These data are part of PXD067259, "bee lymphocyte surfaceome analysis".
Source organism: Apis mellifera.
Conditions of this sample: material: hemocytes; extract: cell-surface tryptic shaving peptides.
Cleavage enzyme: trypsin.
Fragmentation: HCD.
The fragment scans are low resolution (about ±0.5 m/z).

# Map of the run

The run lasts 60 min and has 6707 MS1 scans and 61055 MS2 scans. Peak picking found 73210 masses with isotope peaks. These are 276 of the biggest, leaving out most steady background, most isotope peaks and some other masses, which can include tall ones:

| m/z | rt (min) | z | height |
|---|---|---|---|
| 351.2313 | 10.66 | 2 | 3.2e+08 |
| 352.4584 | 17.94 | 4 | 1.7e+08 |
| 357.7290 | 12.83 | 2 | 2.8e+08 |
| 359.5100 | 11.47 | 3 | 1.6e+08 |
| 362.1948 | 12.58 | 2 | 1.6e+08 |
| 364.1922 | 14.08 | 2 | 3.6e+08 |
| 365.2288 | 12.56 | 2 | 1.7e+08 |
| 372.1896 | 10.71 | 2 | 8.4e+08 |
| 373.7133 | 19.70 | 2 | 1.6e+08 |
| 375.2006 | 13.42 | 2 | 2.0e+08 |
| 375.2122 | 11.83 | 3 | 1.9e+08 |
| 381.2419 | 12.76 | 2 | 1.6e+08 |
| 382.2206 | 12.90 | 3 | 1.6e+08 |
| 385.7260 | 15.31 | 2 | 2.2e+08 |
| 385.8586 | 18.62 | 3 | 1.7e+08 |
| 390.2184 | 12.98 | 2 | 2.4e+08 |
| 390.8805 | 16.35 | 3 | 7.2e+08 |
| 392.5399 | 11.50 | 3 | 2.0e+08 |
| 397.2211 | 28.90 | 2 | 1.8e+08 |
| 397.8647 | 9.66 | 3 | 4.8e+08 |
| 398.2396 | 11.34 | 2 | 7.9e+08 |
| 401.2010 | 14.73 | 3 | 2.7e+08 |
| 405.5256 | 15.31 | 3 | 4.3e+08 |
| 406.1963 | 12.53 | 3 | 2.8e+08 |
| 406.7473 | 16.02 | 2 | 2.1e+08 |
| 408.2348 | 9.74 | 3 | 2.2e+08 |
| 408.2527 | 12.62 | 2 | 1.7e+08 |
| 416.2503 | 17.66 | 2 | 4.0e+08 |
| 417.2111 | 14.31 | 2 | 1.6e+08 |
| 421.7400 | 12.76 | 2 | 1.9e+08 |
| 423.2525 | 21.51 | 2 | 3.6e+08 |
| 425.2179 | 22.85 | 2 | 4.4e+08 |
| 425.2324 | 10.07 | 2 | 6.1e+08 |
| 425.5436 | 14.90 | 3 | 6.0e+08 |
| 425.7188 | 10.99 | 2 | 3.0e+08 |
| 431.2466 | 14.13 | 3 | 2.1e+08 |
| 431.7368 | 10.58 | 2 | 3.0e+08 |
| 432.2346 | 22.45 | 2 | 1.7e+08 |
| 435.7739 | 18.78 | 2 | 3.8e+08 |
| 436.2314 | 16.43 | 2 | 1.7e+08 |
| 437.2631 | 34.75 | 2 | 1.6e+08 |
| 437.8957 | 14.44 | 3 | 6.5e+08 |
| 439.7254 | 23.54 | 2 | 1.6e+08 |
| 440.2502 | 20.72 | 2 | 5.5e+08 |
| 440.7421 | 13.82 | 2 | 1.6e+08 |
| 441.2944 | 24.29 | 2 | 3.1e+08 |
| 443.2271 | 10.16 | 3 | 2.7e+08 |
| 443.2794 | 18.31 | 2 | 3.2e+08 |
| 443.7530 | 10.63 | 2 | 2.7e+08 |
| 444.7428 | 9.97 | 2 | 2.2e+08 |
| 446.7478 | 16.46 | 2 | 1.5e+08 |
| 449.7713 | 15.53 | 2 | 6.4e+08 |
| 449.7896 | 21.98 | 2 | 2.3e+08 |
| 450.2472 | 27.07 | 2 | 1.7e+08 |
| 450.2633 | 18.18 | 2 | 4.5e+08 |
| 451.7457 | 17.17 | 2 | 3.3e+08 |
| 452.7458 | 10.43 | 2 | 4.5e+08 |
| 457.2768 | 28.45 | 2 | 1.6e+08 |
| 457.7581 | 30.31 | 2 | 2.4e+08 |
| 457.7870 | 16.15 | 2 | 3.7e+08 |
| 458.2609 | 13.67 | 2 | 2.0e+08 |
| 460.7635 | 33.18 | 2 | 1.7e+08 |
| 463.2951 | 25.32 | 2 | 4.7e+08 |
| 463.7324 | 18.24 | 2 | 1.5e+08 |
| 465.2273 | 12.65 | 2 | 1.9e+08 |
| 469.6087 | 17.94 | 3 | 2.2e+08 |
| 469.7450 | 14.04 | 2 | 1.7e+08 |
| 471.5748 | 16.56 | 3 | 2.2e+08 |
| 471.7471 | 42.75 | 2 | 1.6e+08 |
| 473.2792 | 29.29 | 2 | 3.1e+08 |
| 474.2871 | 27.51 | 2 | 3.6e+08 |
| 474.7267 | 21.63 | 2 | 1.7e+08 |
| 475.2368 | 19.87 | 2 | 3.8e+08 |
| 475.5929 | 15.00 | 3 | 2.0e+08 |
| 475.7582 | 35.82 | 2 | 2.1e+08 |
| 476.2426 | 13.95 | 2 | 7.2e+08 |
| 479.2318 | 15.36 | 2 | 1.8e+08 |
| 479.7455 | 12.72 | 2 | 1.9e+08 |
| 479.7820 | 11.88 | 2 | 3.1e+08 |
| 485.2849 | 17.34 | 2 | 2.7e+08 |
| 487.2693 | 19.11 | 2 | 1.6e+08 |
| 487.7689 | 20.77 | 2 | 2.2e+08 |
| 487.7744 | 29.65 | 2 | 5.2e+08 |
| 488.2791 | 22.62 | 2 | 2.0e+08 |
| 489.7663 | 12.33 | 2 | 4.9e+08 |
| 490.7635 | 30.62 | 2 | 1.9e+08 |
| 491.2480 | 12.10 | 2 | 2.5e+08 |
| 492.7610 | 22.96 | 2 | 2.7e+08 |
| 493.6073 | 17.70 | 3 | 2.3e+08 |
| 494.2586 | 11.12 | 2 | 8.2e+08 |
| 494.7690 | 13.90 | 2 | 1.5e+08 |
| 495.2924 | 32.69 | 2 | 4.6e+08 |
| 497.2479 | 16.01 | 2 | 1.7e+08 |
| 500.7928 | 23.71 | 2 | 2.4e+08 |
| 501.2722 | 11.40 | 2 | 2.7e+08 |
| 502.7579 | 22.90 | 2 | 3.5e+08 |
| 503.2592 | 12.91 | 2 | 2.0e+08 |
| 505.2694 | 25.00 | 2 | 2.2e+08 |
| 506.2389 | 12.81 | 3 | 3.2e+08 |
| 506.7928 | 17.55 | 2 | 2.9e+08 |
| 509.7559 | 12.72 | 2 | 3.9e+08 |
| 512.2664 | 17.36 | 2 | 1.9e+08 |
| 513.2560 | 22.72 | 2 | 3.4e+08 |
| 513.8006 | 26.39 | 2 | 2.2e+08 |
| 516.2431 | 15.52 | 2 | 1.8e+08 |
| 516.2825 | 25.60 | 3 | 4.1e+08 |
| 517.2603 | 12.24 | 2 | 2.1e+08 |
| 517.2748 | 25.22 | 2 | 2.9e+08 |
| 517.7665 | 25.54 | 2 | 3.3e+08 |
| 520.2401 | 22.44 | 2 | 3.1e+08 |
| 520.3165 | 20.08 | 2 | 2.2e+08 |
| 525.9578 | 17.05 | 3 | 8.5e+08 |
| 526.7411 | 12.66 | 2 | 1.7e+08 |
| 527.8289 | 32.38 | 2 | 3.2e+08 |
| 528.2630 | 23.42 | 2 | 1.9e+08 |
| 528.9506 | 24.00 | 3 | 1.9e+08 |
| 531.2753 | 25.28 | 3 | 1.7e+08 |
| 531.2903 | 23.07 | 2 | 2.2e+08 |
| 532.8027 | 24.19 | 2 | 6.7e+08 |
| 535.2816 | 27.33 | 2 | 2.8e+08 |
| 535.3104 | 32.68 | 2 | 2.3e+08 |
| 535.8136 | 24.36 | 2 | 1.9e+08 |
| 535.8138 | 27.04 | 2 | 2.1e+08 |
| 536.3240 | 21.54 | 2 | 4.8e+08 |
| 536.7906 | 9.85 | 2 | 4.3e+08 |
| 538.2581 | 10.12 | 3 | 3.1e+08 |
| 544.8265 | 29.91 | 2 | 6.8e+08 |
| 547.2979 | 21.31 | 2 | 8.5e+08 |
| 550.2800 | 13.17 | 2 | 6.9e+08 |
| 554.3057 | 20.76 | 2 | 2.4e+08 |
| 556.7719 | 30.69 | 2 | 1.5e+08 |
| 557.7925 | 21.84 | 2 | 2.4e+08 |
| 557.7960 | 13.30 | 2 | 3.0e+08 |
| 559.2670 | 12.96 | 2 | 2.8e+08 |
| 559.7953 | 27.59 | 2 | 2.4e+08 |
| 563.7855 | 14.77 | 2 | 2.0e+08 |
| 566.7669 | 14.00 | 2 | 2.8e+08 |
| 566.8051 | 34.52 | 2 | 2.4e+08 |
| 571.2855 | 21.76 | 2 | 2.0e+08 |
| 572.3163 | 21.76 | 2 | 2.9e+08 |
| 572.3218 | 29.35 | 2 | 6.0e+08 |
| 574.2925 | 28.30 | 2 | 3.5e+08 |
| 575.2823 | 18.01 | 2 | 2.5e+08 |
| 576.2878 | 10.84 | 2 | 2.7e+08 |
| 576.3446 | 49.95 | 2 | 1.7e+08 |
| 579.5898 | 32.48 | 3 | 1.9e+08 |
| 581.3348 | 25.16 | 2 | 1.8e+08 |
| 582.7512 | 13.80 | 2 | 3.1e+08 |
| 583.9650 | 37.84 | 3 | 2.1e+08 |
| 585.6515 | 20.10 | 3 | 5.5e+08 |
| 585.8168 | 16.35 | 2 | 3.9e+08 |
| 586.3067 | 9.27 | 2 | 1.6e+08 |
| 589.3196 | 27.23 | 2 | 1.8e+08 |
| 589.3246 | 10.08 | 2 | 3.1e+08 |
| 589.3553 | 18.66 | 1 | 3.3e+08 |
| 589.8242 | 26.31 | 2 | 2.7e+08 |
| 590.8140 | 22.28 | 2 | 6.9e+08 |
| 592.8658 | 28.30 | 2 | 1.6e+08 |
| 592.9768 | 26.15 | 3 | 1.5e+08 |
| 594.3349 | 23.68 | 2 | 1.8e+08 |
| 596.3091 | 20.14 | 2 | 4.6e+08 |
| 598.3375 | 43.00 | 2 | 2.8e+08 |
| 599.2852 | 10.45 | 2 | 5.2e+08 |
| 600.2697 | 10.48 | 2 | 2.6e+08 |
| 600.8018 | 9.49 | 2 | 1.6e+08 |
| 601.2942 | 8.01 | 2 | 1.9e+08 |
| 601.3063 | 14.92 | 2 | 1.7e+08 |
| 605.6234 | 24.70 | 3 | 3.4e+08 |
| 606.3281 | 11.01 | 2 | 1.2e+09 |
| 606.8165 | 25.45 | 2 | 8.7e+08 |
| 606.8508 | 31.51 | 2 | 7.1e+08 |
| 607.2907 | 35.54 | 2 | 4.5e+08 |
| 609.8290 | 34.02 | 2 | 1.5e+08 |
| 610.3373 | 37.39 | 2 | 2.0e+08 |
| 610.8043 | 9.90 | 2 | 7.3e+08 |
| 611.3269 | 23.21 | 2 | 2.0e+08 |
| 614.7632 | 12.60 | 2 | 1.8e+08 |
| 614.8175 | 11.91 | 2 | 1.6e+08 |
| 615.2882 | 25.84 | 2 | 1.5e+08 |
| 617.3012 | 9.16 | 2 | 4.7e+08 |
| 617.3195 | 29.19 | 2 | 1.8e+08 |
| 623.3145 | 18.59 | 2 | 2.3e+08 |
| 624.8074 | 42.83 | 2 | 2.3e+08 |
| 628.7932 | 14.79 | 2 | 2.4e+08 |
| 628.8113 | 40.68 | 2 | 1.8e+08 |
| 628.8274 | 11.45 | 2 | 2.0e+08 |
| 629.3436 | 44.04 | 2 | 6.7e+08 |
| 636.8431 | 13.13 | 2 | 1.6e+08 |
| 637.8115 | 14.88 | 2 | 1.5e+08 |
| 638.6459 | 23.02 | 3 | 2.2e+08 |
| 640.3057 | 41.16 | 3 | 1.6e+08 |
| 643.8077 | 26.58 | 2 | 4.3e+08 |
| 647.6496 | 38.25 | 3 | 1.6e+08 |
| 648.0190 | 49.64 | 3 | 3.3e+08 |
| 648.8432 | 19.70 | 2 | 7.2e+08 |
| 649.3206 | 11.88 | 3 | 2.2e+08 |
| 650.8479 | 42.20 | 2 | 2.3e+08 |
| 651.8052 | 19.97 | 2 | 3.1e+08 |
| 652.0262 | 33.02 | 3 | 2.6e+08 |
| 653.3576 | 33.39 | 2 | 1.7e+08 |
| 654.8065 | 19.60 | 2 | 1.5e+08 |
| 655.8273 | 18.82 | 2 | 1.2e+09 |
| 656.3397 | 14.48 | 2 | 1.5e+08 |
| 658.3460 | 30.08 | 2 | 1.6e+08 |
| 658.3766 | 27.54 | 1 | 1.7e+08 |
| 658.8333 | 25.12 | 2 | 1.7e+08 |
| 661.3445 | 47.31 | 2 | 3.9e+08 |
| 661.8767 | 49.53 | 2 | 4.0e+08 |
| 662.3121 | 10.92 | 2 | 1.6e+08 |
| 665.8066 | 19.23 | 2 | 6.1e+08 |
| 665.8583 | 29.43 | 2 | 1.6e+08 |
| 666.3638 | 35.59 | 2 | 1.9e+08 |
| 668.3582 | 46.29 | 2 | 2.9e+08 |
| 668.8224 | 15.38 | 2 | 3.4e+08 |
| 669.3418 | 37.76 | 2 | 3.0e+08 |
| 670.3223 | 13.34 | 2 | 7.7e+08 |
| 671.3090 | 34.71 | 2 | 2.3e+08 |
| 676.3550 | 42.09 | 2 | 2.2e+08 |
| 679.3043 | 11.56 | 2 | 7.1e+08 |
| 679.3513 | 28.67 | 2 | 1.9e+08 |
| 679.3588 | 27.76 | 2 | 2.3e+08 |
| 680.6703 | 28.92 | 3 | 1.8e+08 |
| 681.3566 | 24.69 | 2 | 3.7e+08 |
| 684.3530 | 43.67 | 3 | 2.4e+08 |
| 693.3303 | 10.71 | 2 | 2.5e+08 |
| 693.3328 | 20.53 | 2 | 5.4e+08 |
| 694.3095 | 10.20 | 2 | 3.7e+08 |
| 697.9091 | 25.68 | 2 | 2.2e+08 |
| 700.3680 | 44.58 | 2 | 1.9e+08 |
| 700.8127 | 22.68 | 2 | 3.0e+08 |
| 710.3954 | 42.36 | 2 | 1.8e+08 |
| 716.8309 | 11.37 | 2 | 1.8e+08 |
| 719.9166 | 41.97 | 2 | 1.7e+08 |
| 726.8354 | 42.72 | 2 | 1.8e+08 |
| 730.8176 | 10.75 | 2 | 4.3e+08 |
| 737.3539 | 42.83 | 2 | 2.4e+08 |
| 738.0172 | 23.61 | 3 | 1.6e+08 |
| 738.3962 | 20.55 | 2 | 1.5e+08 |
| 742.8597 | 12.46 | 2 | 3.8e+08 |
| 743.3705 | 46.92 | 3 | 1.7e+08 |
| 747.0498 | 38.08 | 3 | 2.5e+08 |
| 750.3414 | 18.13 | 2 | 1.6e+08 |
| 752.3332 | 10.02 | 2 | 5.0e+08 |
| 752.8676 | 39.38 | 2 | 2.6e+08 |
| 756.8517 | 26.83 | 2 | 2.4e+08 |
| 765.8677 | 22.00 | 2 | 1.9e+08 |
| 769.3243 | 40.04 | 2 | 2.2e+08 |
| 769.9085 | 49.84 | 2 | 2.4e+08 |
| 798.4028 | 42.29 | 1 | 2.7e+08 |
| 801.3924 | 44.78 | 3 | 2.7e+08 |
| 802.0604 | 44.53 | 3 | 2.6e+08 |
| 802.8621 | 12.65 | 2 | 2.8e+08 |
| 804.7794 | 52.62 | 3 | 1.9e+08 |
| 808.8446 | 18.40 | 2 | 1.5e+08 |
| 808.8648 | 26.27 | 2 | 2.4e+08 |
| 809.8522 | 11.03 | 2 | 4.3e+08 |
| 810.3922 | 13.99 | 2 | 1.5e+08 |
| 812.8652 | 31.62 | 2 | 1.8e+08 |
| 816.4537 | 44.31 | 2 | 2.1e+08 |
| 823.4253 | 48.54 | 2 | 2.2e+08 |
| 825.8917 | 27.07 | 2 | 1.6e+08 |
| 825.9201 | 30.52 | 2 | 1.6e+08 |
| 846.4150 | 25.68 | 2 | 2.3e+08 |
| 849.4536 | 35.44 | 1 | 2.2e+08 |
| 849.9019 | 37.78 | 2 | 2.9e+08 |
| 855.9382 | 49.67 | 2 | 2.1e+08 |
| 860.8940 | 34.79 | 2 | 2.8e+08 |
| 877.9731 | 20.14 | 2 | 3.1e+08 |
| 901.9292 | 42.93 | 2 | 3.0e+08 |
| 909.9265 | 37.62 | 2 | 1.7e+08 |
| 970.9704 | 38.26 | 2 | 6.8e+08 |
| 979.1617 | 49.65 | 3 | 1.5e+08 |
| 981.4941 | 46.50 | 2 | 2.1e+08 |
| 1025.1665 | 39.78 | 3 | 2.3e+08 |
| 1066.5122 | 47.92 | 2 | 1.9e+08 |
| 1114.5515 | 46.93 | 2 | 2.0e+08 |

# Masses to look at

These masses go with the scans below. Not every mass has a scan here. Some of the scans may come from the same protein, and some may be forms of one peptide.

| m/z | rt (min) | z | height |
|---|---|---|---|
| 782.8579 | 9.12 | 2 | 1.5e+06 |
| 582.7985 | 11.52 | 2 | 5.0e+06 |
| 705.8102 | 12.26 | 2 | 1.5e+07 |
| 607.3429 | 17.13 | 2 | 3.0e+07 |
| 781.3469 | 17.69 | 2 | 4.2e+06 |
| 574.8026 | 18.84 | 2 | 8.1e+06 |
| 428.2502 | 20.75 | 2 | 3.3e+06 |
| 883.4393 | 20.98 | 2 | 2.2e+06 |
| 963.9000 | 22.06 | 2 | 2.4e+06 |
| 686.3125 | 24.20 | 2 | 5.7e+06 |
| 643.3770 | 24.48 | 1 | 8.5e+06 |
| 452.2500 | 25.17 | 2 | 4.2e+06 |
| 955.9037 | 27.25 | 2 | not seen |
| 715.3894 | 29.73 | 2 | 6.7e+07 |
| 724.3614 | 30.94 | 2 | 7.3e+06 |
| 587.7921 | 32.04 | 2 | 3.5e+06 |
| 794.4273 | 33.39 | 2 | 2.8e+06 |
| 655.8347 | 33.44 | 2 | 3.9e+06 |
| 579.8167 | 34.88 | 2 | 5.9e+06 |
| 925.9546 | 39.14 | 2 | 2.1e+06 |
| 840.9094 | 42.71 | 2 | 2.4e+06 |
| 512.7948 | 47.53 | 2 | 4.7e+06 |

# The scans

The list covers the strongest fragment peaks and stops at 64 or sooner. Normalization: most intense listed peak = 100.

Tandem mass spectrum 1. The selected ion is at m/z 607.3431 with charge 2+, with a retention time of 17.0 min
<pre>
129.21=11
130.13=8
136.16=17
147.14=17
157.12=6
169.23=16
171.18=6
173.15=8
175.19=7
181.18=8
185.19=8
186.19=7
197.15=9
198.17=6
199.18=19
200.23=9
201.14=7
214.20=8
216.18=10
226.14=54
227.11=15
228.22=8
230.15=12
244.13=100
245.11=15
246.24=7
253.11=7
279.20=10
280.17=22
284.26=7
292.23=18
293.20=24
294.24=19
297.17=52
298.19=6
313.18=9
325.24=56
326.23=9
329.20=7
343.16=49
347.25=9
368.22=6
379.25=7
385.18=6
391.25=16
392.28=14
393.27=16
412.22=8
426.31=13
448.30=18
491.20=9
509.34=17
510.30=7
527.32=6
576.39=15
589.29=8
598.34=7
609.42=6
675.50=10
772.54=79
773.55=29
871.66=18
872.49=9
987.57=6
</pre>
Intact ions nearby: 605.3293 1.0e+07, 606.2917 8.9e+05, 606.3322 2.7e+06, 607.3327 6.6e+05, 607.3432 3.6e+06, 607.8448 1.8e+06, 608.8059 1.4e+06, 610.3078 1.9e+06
Fragment ions:
129.21	y1-H2O
147.14	y1
216.18	a2
226.14	b2-H2O
244.13	b2
246.24	y2
325.24	b3-H2O
343.16	b3
347.25	y3
448.30	y4
576.39	y5
598.34	p-H2O 2+
675.50	y6
772.54	y7
773.55	y7 13C
871.66	y8
872.49	y8 13C
Peptide call: ENVVPVQTTVK [99%]
From: Translocating chain-associated membrane protein 1-like 1 (410172, A0A7M7IJP6)

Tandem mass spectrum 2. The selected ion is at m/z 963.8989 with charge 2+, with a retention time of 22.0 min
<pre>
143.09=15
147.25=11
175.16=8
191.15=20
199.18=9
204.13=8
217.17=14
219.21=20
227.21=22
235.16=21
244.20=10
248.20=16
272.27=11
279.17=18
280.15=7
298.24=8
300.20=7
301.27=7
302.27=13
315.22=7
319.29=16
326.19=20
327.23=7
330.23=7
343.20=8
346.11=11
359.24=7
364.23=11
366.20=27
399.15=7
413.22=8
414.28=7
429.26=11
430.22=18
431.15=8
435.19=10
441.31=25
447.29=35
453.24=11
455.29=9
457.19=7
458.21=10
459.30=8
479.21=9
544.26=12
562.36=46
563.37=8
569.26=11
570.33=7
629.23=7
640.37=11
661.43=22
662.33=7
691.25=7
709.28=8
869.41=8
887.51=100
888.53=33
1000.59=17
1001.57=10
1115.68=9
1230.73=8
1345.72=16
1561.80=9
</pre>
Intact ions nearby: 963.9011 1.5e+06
Fragment ions:
147.25	y1
217.17	b2-H2O
235.16	b2
248.20	y2
301.27	y3-H2O
302.27	y3-NH3
319.29	y3
366.20	b3
429.26	y4-H2O
430.22	y4-NH3
435.19	b4-H2O
447.29	y4
453.24	b4
544.26	y5-H2O
562.36	y5
563.37	y5 13C
661.43	y6
662.33	y6 13C
869.41	y8-H2O
887.51	y8
888.53	y8 13C
1000.59	y9
1001.57	y9 13C
1115.68	y10
1230.73	y11
1345.72	y12
1561.80	y14
Peptide call: SM(+15.99)MSEDDDLPEVDQATK [80%]; else SMM(+15.99)SEDDDLPEVDQATK [15%]
The site of the modification is ambiguous.
From: Translocating chain-associated membrane protein 1-like 1 (410172, A0A7M7IJP6)

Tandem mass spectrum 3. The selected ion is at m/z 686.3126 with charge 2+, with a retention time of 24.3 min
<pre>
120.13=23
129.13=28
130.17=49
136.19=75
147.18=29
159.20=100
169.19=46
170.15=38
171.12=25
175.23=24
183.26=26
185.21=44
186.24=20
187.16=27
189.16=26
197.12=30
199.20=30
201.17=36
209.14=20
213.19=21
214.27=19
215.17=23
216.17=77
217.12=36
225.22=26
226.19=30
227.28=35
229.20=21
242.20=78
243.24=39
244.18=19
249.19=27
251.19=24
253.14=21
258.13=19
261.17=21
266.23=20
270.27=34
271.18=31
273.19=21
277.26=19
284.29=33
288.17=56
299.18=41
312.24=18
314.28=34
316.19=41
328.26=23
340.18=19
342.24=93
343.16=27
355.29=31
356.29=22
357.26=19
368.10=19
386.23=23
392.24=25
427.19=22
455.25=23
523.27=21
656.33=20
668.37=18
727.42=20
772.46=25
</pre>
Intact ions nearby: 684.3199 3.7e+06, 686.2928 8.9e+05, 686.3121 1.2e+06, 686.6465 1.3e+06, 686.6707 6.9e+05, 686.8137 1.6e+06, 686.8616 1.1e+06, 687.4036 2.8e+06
Fragment ions:
288.17	a2
316.19	b2
342.24	y3
455.25	y4
656.33	y6
727.42	y7
Peptide call: WESEIASNIHAD [70%]
From: Uncharacterized protein LOC551078 (551078, A0A7M7R7D5), if the peptide is right

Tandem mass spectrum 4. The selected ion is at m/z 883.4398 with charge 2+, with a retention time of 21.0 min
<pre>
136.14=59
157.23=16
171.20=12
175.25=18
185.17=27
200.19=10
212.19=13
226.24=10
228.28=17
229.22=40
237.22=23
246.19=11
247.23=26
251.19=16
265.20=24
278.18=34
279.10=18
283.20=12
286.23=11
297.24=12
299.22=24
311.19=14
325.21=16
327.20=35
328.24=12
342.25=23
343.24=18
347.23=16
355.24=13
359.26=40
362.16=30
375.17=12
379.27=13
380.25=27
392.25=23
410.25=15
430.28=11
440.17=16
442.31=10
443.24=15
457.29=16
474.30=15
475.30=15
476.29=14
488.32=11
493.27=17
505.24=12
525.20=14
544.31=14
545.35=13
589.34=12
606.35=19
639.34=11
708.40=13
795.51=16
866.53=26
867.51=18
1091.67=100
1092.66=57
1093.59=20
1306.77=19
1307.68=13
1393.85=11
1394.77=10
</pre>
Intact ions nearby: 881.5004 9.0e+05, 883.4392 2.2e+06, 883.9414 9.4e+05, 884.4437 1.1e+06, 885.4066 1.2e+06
Fragment ions:
136.14	immonium Y
157.23	a2 or y1-H2O
175.25	y1
185.17	b2
228.28	y2-H2O
229.22	y2-NH3
246.19	y2
286.23	b3
355.24	b4-H2O
359.26	y3
442.31	b5-H2O
457.29	y4-NH3
474.30	y4
708.40	y6
795.51	y7
866.53	y8
867.51	y8 13C
1091.67	y10
1092.66	y10 13C
1306.77	y13
1307.68	y13 13C
1393.85	y14
1394.77	y14 13C
Peptide call: IATSSGGTPQASYADIAR [99%]
From: Uncharacterized protein DDB_G0283697 isoform X1 (LOC409053, A0A7M7GV91)

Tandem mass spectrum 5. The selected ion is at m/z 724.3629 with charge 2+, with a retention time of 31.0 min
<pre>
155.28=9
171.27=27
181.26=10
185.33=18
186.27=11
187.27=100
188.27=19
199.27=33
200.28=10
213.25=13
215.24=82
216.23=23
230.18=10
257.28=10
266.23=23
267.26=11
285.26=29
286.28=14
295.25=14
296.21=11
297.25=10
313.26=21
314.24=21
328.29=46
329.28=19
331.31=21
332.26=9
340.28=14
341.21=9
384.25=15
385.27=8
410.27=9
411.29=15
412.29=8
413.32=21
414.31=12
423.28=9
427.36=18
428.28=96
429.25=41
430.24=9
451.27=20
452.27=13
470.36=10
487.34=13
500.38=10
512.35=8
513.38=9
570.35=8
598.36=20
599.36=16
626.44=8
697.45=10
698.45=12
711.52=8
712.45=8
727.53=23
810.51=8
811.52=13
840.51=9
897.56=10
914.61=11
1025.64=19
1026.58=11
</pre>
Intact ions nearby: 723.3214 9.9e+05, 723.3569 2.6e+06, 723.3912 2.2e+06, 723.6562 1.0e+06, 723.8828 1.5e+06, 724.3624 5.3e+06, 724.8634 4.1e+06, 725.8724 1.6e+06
Fragment ions: none made
Peptide call: unassigned

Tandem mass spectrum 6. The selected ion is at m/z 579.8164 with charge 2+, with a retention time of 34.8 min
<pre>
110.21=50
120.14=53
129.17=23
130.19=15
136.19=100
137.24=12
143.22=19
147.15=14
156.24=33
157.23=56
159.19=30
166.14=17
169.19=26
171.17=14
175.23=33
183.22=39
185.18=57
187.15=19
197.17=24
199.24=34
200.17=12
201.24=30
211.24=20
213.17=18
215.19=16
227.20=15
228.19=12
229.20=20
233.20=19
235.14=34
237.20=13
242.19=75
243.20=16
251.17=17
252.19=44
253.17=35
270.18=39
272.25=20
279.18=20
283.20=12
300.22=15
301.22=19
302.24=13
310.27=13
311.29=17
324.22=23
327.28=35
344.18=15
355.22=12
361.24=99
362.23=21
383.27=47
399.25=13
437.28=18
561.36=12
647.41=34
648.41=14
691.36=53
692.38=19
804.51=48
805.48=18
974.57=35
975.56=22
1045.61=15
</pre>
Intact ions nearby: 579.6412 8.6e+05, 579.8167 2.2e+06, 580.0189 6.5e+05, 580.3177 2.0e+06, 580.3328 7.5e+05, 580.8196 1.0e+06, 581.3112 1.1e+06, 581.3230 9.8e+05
Fragment ions:
157.23	a2 or y1-H2O
159.19	immonium W
175.23	y1
185.18	b2
242.19	b3
327.28	a4
344.18	y2-NH3
355.22	b4
361.24	y2
362.23	y2 13C
691.36	y5
692.38	y5 13C
804.51	y6
805.48	y6 13C
974.57	y8
975.56	y8 13C
1045.61	y9
Peptide call: LAGLLTNDWR [98%]
From: 28S ribosomal protein S9, mitochondrial-like (LOC113218582, A0A7M7MYX9)

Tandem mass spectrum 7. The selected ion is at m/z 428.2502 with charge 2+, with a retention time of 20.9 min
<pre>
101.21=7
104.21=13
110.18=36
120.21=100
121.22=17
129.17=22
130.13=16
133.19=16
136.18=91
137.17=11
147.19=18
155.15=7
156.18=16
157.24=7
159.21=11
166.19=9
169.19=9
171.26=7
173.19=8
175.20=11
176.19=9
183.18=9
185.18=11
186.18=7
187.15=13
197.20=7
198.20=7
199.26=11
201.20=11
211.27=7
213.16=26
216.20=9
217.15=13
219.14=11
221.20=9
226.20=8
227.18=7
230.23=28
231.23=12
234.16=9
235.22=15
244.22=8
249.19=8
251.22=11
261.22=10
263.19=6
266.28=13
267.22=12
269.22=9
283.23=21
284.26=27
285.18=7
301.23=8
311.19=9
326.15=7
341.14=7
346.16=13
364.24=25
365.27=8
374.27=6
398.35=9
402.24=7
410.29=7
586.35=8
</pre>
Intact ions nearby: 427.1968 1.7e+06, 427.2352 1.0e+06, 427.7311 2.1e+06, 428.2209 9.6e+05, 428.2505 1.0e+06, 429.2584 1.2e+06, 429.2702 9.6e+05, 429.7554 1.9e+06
Fragment ions: none made
Peptide call: no reliable match

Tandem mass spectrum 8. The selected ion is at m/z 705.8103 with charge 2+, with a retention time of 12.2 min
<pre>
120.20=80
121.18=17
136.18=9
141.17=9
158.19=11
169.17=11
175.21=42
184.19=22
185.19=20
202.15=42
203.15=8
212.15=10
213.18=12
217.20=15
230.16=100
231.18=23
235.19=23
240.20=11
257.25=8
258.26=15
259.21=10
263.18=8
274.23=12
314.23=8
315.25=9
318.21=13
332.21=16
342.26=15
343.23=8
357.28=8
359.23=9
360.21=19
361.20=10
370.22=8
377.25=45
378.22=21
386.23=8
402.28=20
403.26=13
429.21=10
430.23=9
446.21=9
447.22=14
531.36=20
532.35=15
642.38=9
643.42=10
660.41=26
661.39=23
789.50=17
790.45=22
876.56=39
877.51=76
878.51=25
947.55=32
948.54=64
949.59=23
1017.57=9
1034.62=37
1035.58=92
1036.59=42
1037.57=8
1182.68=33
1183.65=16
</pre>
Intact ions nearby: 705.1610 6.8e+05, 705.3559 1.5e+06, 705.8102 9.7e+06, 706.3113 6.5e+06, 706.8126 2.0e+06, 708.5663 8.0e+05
Fragment ions:
120.20	immonium F
158.19	y1-NH3
175.21	y1
202.15	a2
212.15	b2-H2O
213.18	b2-NH3
230.16	b2
257.25	y2-NH3
274.23	y2
359.23	b3-H2O
360.21	b3-NH3
377.25	b3
386.23	y6-H2O 2+
402.28	y3
446.21	b4-H2O
447.22	b4-NH3
531.36	y4
642.38	y5-H2O
643.42	y5-NH3
660.41	y5
789.50	y6
876.56	y7
947.55	y8
1017.57	y9-NH3
1034.62	y9
Peptide call: NDFSASEEEQVR [99%]
From: S-phase kinase-associated protein 1 (LOC409234, A0A7M7R582)

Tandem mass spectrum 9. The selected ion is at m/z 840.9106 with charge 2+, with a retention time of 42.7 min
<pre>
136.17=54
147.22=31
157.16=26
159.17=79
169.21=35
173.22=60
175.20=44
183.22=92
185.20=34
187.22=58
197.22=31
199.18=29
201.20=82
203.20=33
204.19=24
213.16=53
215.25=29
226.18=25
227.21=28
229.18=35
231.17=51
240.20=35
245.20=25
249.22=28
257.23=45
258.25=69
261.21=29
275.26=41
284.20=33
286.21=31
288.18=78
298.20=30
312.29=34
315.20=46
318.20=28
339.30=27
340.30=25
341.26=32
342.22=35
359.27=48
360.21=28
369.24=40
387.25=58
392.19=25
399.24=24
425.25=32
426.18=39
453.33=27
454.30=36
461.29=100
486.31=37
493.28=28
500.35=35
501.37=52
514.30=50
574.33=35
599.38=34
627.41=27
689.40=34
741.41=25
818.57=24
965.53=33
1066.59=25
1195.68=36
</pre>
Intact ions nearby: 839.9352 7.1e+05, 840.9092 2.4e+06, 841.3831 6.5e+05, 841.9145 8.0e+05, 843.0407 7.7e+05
Fragment ions:
147.22	y1
159.17	immonium W
173.22	a2
183.22	b2-H2O
201.20	b2
257.23	y2-H2O
275.26	y2
359.27	a4
369.24	b4-H2O
387.25	b4
461.29	y3
486.31	b5
574.33	y4
689.40	y5
818.57	y6
965.53	y7
1066.59	y8
1195.68	y9
Peptide call: VTEGVETFEDIWQK [99%]
From: CCR4-NOT transcription complex subunit 3 (411794, A0A7M7GQE4)

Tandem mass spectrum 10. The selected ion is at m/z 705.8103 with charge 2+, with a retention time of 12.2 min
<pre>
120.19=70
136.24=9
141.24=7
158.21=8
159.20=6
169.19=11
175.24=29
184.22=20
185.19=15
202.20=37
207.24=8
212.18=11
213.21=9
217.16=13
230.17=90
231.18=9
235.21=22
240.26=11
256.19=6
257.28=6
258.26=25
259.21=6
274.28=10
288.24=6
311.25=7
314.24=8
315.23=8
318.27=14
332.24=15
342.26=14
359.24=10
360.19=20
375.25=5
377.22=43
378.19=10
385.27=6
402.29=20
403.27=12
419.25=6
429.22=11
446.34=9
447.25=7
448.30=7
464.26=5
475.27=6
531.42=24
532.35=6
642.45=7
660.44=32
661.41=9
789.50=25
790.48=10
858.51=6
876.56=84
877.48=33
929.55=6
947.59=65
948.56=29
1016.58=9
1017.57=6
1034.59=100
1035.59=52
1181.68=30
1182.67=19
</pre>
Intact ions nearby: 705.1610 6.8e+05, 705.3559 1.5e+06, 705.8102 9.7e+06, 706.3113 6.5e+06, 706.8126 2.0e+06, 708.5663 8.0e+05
The same precursor as scan 8 and at about the same time. Shared peaks include that scan's y2, y3, y4, y5, y6, y7, y8 and y9.
Fragment ions:
120.19	immonium F
158.21	y1-NH3
175.24	y1
202.20	a2
212.18	b2-H2O
230.17	b2
256.19	y2-H2O
257.28	y2-NH3
274.28	y2
359.24	b3-H2O
360.19	b3-NH3
377.22	b3
378.19	b3 13C
385.27	y3-NH3
402.29	y3
446.34	b4-H2O
464.26	b4
531.42	y4
532.35	y4 13C
642.45	y5-H2O
660.44	y5
661.41	y5 13C
789.50	y6
790.48	y6 13C
858.51	y7-H2O
876.56	y7
877.48	y7 13C
929.55	y8-H2O
947.59	y8
948.56	y8 13C
1016.58	y9-H2O
1034.59	y9
1035.59	y9 13C
1181.68	y10
1182.67	y10 13C
Peptide call: NDFSASEEEQVR [99%]
From: S-phase kinase-associated protein 1 (LOC409234, A0A7M7R582)

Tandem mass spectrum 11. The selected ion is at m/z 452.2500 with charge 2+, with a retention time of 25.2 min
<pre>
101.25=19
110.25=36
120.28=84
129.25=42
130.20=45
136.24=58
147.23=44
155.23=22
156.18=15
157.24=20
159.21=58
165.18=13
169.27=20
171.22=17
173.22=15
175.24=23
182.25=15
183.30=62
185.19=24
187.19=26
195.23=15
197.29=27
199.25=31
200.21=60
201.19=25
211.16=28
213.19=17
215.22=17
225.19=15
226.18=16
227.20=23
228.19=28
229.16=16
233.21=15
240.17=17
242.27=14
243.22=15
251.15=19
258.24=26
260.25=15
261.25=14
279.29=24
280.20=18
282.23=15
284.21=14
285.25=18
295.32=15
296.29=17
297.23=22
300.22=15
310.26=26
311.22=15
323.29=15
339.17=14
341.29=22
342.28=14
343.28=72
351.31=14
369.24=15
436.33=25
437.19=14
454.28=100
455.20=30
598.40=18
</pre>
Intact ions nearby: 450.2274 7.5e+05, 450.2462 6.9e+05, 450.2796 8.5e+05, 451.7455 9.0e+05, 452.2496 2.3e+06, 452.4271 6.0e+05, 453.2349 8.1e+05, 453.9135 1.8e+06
Fragment ions: none made
Peptide call: none found

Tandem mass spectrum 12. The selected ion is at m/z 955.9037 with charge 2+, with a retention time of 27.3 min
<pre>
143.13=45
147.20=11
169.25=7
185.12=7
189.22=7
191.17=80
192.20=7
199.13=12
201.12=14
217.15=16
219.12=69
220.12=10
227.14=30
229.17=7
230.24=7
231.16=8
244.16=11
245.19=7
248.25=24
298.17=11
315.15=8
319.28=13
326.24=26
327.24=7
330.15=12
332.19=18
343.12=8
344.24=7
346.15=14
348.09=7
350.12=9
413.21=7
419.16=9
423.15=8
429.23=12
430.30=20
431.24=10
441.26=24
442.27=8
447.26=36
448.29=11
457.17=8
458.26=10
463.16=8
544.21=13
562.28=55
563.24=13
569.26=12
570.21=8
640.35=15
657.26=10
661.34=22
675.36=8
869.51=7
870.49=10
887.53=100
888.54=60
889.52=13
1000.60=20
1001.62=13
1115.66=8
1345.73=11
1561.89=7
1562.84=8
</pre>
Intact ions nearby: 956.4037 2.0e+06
Fragment ions:
147.20	y1
191.17	a2
201.12	b2-H2O
219.12	b2
231.16	y2-NH3
248.25	y2
319.28	y3
332.19	b3-H2O
350.12	b3
419.16	b4-H2O
429.23	y4-H2O
430.30	y4-NH3
447.26	y4
448.29	y4 13C
562.28	y5
563.24	y5 13C
661.34	y6
869.51	y8-H2O
870.49	y8-NH3
887.53	y8
888.54	y8 13C
1000.60	y9
1001.62	y9 13C
1115.66	y10
1345.73	y12
1561.89	y14
1562.84	y14 13C
Peptide call: SMMSEDDDLPEVDQATK [99%]
From: Translocating chain-associated membrane protein 1-like 1 (410172, A0A7M7IJP6)

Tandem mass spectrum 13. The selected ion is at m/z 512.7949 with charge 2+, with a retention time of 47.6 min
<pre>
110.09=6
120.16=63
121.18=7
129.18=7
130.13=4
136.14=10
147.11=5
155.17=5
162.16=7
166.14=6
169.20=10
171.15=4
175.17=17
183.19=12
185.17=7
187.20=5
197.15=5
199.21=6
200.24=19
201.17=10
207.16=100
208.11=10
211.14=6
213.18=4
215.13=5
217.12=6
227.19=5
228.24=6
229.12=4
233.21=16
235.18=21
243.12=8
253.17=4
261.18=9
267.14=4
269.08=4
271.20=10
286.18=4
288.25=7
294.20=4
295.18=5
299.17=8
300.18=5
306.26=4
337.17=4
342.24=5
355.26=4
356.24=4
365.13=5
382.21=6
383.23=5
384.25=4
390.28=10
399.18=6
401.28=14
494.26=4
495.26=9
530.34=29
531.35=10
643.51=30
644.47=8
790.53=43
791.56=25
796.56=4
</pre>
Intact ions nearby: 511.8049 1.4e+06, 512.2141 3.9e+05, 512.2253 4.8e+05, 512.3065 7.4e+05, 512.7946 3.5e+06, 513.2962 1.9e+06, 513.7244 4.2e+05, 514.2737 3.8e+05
Fragment ions:
120.16	immonium F
175.17	y1
207.16	a2
217.12	b2-H2O
235.18	b2
271.20	y2-NH3
288.25	y2
382.21	b3
401.28	y3
495.26	b4
530.34	y4
531.35	y4 13C
643.51	y5
644.47	y5 13C
790.53	y6
791.56	y6 13C
Peptide call: SFFLEIIR [99%]
From: Uncharacterized protein LOC551078 (551078, A0A7M7R7D5)

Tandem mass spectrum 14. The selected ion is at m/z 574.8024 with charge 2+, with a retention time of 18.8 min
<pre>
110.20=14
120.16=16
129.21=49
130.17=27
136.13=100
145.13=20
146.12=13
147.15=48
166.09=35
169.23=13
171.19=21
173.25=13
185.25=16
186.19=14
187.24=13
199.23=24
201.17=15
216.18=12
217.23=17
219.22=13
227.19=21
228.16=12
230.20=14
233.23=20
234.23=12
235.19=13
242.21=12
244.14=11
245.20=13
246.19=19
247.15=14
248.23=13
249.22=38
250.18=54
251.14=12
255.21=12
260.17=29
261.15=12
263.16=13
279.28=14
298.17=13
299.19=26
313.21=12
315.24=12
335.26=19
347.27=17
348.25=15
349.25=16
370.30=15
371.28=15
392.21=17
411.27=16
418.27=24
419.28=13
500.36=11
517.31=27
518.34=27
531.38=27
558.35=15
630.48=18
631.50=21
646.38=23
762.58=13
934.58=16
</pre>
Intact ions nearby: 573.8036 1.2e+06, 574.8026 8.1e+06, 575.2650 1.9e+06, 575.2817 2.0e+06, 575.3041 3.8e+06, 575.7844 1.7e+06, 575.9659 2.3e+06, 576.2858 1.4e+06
Fragment ions:
129.21	b2 or y1-H2O
147.15	y1
216.18	b3
245.20	a4
246.19	y2
255.21	b4-H2O
347.27	y3
418.27	y4
500.36	y5-NH3
517.31	y5
630.48	y6
Peptide call: AGSGDMIVATVK [99%]
From: Large ribosomal subunit protein uL14 (409294, A0A7M7R5P7)

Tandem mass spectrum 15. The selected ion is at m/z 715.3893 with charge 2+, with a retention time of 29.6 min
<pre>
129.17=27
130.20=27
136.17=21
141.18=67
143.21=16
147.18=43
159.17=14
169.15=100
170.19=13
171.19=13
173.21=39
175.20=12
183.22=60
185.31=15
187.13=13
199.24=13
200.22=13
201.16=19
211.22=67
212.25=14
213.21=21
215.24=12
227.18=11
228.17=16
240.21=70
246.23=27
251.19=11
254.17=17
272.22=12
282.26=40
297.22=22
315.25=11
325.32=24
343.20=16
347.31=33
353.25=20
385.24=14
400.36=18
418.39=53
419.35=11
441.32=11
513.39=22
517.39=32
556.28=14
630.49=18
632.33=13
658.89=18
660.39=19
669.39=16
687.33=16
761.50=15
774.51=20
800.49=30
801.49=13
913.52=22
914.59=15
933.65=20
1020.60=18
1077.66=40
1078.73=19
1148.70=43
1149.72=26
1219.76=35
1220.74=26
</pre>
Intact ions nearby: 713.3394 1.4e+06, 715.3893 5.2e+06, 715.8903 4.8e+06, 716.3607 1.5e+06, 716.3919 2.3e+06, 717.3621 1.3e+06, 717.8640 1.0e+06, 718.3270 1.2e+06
Compared with scan 14, the neutral mass is about 281.17 Da heavier. Recurring here: scan 14's y1, y2, y3, y4, y5 and y6.
Fragment ions:
129.17	y1-H2O
147.18	y1
183.22	a2
211.22	b2
228.17	y2-H2O
246.23	y2
254.17	a3
282.26	b3
325.32	a4
347.31	y3
353.25	b4
400.36	y4-H2O
418.39	y4
419.35	y4 13C
517.39	y5
630.49	y6
658.89	y14 2+
669.39	b8
761.50	y7
800.49	b9
801.49	b9 13C
913.52	b10
914.59	b10 13C
933.65	y9
1020.60	y10
1077.66	y11
1078.73	y11 13C
1148.70	y12
1149.72	y12 13C
1219.76	y13
1220.74	y13 13C
Peptide call: LPAAGSGDMIVATVK [99%]
From: Large ribosomal subunit protein uL14 (409294, A0A7M7R5P7)

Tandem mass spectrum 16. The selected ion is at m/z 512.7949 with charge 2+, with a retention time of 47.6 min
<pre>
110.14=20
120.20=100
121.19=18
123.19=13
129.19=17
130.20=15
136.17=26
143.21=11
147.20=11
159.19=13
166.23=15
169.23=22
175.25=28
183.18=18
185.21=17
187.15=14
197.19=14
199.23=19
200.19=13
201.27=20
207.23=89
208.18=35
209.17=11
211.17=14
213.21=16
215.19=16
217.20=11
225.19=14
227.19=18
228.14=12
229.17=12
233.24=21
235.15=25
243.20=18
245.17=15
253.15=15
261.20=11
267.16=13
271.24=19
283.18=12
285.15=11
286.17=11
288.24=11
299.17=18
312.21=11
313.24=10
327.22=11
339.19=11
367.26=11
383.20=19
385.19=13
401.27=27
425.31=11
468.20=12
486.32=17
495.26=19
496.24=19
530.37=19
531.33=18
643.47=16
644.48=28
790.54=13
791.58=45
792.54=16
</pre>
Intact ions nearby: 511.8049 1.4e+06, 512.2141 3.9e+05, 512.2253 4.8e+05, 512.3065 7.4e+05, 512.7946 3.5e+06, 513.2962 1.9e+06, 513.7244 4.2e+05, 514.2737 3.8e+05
Same precursor as scan 13 and at about the same time. The peaks in common include that scan's b2, b4, y1, y2, y3, y4, y5 and y6.
Fragment ions:
120.20	immonium F
175.25	y1
207.23	a2
217.20	b2-H2O
235.15	b2
271.24	y2-NH3
288.24	y2
401.27	y3
495.26	b4
530.37	y4
643.47	y5
790.54	y6
Peptide call: SFFLEIIR [99%]
From: Uncharacterized protein LOC551078 (551078, A0A7M7R7D5)

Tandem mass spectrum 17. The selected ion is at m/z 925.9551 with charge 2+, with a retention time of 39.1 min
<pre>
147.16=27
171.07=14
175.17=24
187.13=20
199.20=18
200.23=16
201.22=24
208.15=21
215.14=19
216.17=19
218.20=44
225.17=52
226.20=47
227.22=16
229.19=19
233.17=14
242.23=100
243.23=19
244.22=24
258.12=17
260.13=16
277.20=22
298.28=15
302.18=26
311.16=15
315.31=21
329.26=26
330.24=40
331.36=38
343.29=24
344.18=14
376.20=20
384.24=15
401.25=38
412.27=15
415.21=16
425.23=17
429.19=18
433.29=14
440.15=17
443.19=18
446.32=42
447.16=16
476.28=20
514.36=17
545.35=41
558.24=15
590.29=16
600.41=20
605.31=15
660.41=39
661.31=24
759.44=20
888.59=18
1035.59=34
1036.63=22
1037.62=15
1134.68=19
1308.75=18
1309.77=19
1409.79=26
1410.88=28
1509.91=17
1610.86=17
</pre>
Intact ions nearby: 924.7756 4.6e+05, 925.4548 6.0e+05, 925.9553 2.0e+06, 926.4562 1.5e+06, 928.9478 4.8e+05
Fragment ions:
147.16	y1
201.22	y2-NH3
218.20	y2
225.17	b2-NH3
242.23	b2
311.16	b3-H2O
329.26	b3
429.19	y4-NH3
446.32	y4
447.16	y4 13C
514.36	b5-NH3
545.35	y5
660.41	y6
759.44	y7
888.59	y8
1035.59	y9
1036.63	y9 13C
1134.68	y10
Peptide call: LQSSDGEVFEVDVDIAK [99%]
From: S-phase kinase-associated protein 1 (LOC409234, A0A7M7R582)

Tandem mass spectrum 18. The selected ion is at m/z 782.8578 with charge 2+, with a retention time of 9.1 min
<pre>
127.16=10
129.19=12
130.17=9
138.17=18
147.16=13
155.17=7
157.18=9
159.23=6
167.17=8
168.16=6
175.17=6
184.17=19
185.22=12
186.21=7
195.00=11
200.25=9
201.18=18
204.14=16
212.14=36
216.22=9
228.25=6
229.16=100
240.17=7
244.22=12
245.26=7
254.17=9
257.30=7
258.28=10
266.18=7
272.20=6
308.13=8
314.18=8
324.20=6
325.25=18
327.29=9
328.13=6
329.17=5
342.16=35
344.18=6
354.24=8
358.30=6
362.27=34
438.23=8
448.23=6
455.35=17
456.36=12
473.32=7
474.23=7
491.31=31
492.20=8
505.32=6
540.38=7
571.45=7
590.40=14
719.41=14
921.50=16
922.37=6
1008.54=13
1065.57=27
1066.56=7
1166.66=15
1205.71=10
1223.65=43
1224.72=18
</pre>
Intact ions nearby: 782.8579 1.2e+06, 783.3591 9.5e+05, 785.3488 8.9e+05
Fragment ions:
129.19	y1-H2O
147.16	y1
201.18	a2
212.14	b2-NH3
229.16	b2
257.30	y2-H2O
258.28	y2-NH3
314.18	a3
324.20	b3-H2O
325.25	b3-NH3
342.16	b3
344.18	y3-H2O
362.27	y3
473.32	y4-H2O
491.31	y4
492.20	y4 13C
540.38	b6-NH3
590.40	y5
719.41	y6
921.50	y8
922.37	y8 13C
1008.54	y9
1065.57	y10
1066.56	y10 13C
1166.66	y11
1223.65	y12
1224.72	y12 13C
Peptide call: NNLGTGSSDEVESQK [99%]
From: Uncharacterized protein DDB_G0283697 isoform X1 (LOC409053, A0A7M7GV91)

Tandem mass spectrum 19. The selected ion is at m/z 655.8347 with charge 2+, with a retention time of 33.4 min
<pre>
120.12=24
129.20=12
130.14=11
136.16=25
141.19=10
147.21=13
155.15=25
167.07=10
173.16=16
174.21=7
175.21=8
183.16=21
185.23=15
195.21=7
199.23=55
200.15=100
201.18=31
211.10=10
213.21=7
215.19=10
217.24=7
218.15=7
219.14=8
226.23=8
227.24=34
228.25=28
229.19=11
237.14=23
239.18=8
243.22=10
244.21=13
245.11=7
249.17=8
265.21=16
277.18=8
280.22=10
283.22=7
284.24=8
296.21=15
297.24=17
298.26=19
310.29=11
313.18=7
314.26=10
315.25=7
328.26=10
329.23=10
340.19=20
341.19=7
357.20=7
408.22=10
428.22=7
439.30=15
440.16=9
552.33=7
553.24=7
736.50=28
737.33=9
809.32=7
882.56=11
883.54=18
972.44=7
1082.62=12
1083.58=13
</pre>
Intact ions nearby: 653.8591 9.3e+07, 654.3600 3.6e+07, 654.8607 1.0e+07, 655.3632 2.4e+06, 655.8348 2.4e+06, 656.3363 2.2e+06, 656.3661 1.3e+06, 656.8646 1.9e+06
Fragment ions:
120.12	immonium F
129.20	y1-H2O
136.16	immonium Y
147.21	y1
200.15	a2
211.10	b2-NH3
228.25	b2
329.23	a3
340.19	b3-NH3
357.20	b3
428.22	b4
439.30	y3
552.33	y4
736.50	y6
737.33	y6 13C
883.54	y7
1083.58	y9
Peptide call: NIEAFPSLYEK [99%]
From: Dolichyl-phosphate beta-glucosyltransferase (LOC100576818, A0A7M7MWV7)

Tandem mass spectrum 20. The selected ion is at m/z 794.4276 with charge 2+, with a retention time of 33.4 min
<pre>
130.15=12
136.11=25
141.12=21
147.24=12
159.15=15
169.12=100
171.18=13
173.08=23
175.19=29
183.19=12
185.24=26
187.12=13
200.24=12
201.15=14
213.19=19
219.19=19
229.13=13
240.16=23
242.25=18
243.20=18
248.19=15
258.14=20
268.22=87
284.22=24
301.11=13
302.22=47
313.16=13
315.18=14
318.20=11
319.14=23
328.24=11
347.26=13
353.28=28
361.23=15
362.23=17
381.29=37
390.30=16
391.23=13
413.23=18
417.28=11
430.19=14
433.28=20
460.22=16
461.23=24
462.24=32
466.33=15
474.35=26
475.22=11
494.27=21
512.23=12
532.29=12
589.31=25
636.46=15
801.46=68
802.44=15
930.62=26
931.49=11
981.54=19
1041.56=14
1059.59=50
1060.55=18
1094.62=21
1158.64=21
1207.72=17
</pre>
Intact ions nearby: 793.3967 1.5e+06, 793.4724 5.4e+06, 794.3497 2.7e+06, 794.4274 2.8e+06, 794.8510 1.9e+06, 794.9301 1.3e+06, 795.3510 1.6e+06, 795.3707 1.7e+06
Fragment ions:
130.15	y1-NH3
141.12	a2
147.24	y1
169.12	b2
240.16	a3
248.19	y2
268.22	b3
347.26	y3
353.28	a4
381.29	b4
462.24	y4
466.33	a5
494.27	b5
532.29	y5-NH3
636.46	y6
981.54	y9
1094.62	y10
1207.72	y11
Peptide call: PAVILLDETSSDVTK [99%]
From: Uncharacterized protein DDB_G0283697 isoform X1 (LOC409053, A0A7M7GV91)

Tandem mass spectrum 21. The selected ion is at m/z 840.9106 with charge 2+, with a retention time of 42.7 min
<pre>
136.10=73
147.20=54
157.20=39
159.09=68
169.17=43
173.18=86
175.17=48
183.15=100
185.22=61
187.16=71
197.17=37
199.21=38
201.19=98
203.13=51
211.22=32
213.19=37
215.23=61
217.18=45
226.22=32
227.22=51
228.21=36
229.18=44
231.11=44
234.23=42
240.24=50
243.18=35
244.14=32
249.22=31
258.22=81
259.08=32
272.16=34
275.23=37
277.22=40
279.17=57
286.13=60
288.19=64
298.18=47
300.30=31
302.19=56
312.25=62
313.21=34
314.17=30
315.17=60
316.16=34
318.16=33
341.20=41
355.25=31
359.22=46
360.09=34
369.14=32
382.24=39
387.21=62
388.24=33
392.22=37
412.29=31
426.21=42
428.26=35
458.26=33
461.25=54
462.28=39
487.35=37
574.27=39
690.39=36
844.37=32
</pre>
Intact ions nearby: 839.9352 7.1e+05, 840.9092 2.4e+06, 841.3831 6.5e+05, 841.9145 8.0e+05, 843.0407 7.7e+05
Same precursor as scan 9 and at about the same time. Shared peaks include scan 9's b2, b4, y1, y2, y3 and y4.
Fragment ions:
147.20	y1
159.09	immonium W
173.18	a2
201.19	b2
275.23	y2
302.19	a3
387.21	b4
461.25	y3
574.27	y4
Peptide call: VTEGVETFEDIWQK [85%]
From: CCR4-NOT transcription complex subunit 3 (411794, A0A7M7GQE4)

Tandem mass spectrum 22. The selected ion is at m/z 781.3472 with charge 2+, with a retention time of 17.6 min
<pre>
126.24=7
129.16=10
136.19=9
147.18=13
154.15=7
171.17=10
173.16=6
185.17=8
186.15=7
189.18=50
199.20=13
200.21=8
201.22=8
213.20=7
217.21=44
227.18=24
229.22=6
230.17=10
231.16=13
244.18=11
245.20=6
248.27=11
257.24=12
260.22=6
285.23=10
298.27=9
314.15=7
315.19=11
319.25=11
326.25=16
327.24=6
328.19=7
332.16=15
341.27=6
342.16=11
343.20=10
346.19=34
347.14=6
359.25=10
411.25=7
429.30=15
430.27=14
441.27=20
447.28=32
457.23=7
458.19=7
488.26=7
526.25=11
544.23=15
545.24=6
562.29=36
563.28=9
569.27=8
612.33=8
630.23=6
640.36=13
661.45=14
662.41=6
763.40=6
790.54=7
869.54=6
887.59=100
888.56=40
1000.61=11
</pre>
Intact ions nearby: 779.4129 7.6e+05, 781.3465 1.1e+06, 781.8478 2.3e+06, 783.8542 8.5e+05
Against scan 12, the neutral mass is about 349.11 Da lighter. Recurring here: that scan's y1, y2, y3, y6, y8 and y9.
Fragment ions:
129.16	y1-H2O
147.18	y1
189.18	a2
199.20	b2-H2O
217.21	b2
230.17	y2-H2O
231.16	y2-NH3
248.27	y2
314.15	b3-H2O
315.19	b3-NH3
319.25	y3
332.16	b3
429.30	y4-H2O or b4-H2O
447.28	y4 or b4
544.23	b5-H2O
545.24	b5-H2O 13C
562.29	b5 or y5
661.45	y6
662.41	y6 13C
790.54	y7
869.54	y8-H2O
887.59	y8
888.56	y8 13C
1000.61	y9
Peptide call: SEDDDLPEVDQATK [99%]
From: Translocating chain-associated membrane protein 1-like 1 (410172, A0A7M7IJP6)

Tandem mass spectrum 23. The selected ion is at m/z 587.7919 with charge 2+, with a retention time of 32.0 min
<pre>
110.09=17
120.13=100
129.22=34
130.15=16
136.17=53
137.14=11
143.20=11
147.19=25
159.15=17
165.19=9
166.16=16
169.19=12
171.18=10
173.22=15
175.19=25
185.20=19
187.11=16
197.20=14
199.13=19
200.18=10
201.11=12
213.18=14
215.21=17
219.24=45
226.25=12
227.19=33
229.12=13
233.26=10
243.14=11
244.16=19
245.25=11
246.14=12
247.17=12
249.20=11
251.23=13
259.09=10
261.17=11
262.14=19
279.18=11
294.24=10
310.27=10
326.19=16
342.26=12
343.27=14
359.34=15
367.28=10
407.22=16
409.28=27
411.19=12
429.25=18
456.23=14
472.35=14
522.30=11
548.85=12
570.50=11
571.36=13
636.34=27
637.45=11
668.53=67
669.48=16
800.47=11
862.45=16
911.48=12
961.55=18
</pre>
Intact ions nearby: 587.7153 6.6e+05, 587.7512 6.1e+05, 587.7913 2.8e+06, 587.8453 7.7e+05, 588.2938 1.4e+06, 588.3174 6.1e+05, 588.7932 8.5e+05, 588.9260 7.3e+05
Fragment ions:
120.13	immonium F
129.22	y1-H2O
136.17	immonium Y
147.19	y1
219.24	a2
229.12	b2-H2O
244.16	y2-H2O
247.17	b2
262.14	y2
343.27	y5 2+
409.28	y3
472.35	b4-H2O
522.30	y4
636.34	b5-NH3
637.45	b5-NH3 13C
800.47	y6
911.48	y7-NH3
Peptide call: VFQDYIFDK [99%]
From: Translocating chain-associated membrane protein 1-like 1 (410172, A0A7M7IJP6)

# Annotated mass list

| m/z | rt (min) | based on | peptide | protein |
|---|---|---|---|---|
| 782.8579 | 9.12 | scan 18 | NNLGTGSSDEVESQK | Uncharacterized protein DDB_G0283697 isoform X1 (A0A7M7GV91) |
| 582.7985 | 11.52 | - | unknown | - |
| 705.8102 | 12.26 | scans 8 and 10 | NDFSASEEEQVR | S-phase kinase-associated protein 1 (A0A7M7R582) |
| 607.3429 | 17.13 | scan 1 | ENVVPVQTTVK | Translocating chain-associated membrane protein 1-like 1 (A0A7M7IJP6) |
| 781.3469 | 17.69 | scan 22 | SEDDDLPEVDQATK | Translocating chain-associated membrane protein 1-like 1 (A0A7M7IJP6) |
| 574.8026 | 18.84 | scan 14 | AGSGDMIVATVK | Large ribosomal subunit protein uL14 (A0A7M7R5P7) |
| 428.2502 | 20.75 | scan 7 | unknown | - |
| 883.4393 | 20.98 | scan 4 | IATSSGGTPQASYADIAR | Uncharacterized protein DDB_G0283697 isoform X1 (A0A7M7GV91) |
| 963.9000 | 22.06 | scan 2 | SM(+15.99)MSEDDDLPEVDQATK (site uncertain) | Translocating chain-associated membrane protein 1-like 1 (A0A7M7IJP6) |
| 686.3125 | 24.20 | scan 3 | WESEIASNIHAD (uncertain) | Uncharacterized protein LOC551078 (A0A7M7R7D5), if the peptide is right |
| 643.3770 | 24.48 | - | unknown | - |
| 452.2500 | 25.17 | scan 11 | unknown | - |
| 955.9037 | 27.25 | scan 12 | SMMSEDDDLPEVDQATK | Translocating chain-associated membrane protein 1-like 1 (A0A7M7IJP6) |
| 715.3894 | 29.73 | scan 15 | LPAAGSGDMIVATVK | Large ribosomal subunit protein uL14 (A0A7M7R5P7) |
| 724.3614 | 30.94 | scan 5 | unknown | - |
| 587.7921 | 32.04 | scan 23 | VFQDYIFDK | Translocating chain-associated membrane protein 1-like 1 (A0A7M7IJP6) |
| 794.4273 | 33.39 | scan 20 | PAVILLDETSSDVTK | Uncharacterized protein DDB_G0283697 isoform X1 (A0A7M7GV91) |
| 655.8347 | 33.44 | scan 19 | NIEAFPSLYEK | Dolichyl-phosphate beta-glucosyltransferase (A0A7M7MWV7) |
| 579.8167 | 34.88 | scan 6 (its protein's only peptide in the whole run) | LAGLLTNDWR | 28S ribosomal protein S9, mitochondrial-like (A0A7M7MYX9) (rests on one peptide) |
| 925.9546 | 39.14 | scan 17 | LQSSDGEVFEVDVDIAK | S-phase kinase-associated protein 1 (A0A7M7R582) |
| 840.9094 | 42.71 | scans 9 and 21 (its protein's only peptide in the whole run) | VTEGVETFEDIWQK | CCR4-NOT transcription complex subunit 3 (A0A7M7GQE4) (rests on one peptide) |
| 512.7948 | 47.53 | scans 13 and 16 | SFFLEIIR | Uncharacterized protein LOC551078 (A0A7M7R7D5) |

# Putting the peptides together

- Scans 1, 2, 12, 22 and 23: 4 peptides of Translocating chain-associated membrane protein 1-like 1 (410172, A0A7M7IJP6). These scans cover residues 96-104, 326-336 and 349-365 of its 377 residues.
- Scans 4, 18 and 20: 3 peptides of Uncharacterized protein DDB_G0283697 isoform X1 (LOC409053, A0A7M7GV91). These scans cover residues 767-784, 1024-1038 and 1132-1146 of its 1325 residues.
- Scans 8, 10 and 17: 2 peptides of S-phase kinase-associated protein 1 (LOC409234, A0A7M7R582). These scans cover residues 6-22 and 142-153 of its 162 residues.
- Scans 14 and 15: 2 peptides of Large ribosomal subunit protein uL14 (409294, A0A7M7R5P7). These scans cover residues 52-66 of its 140 residues.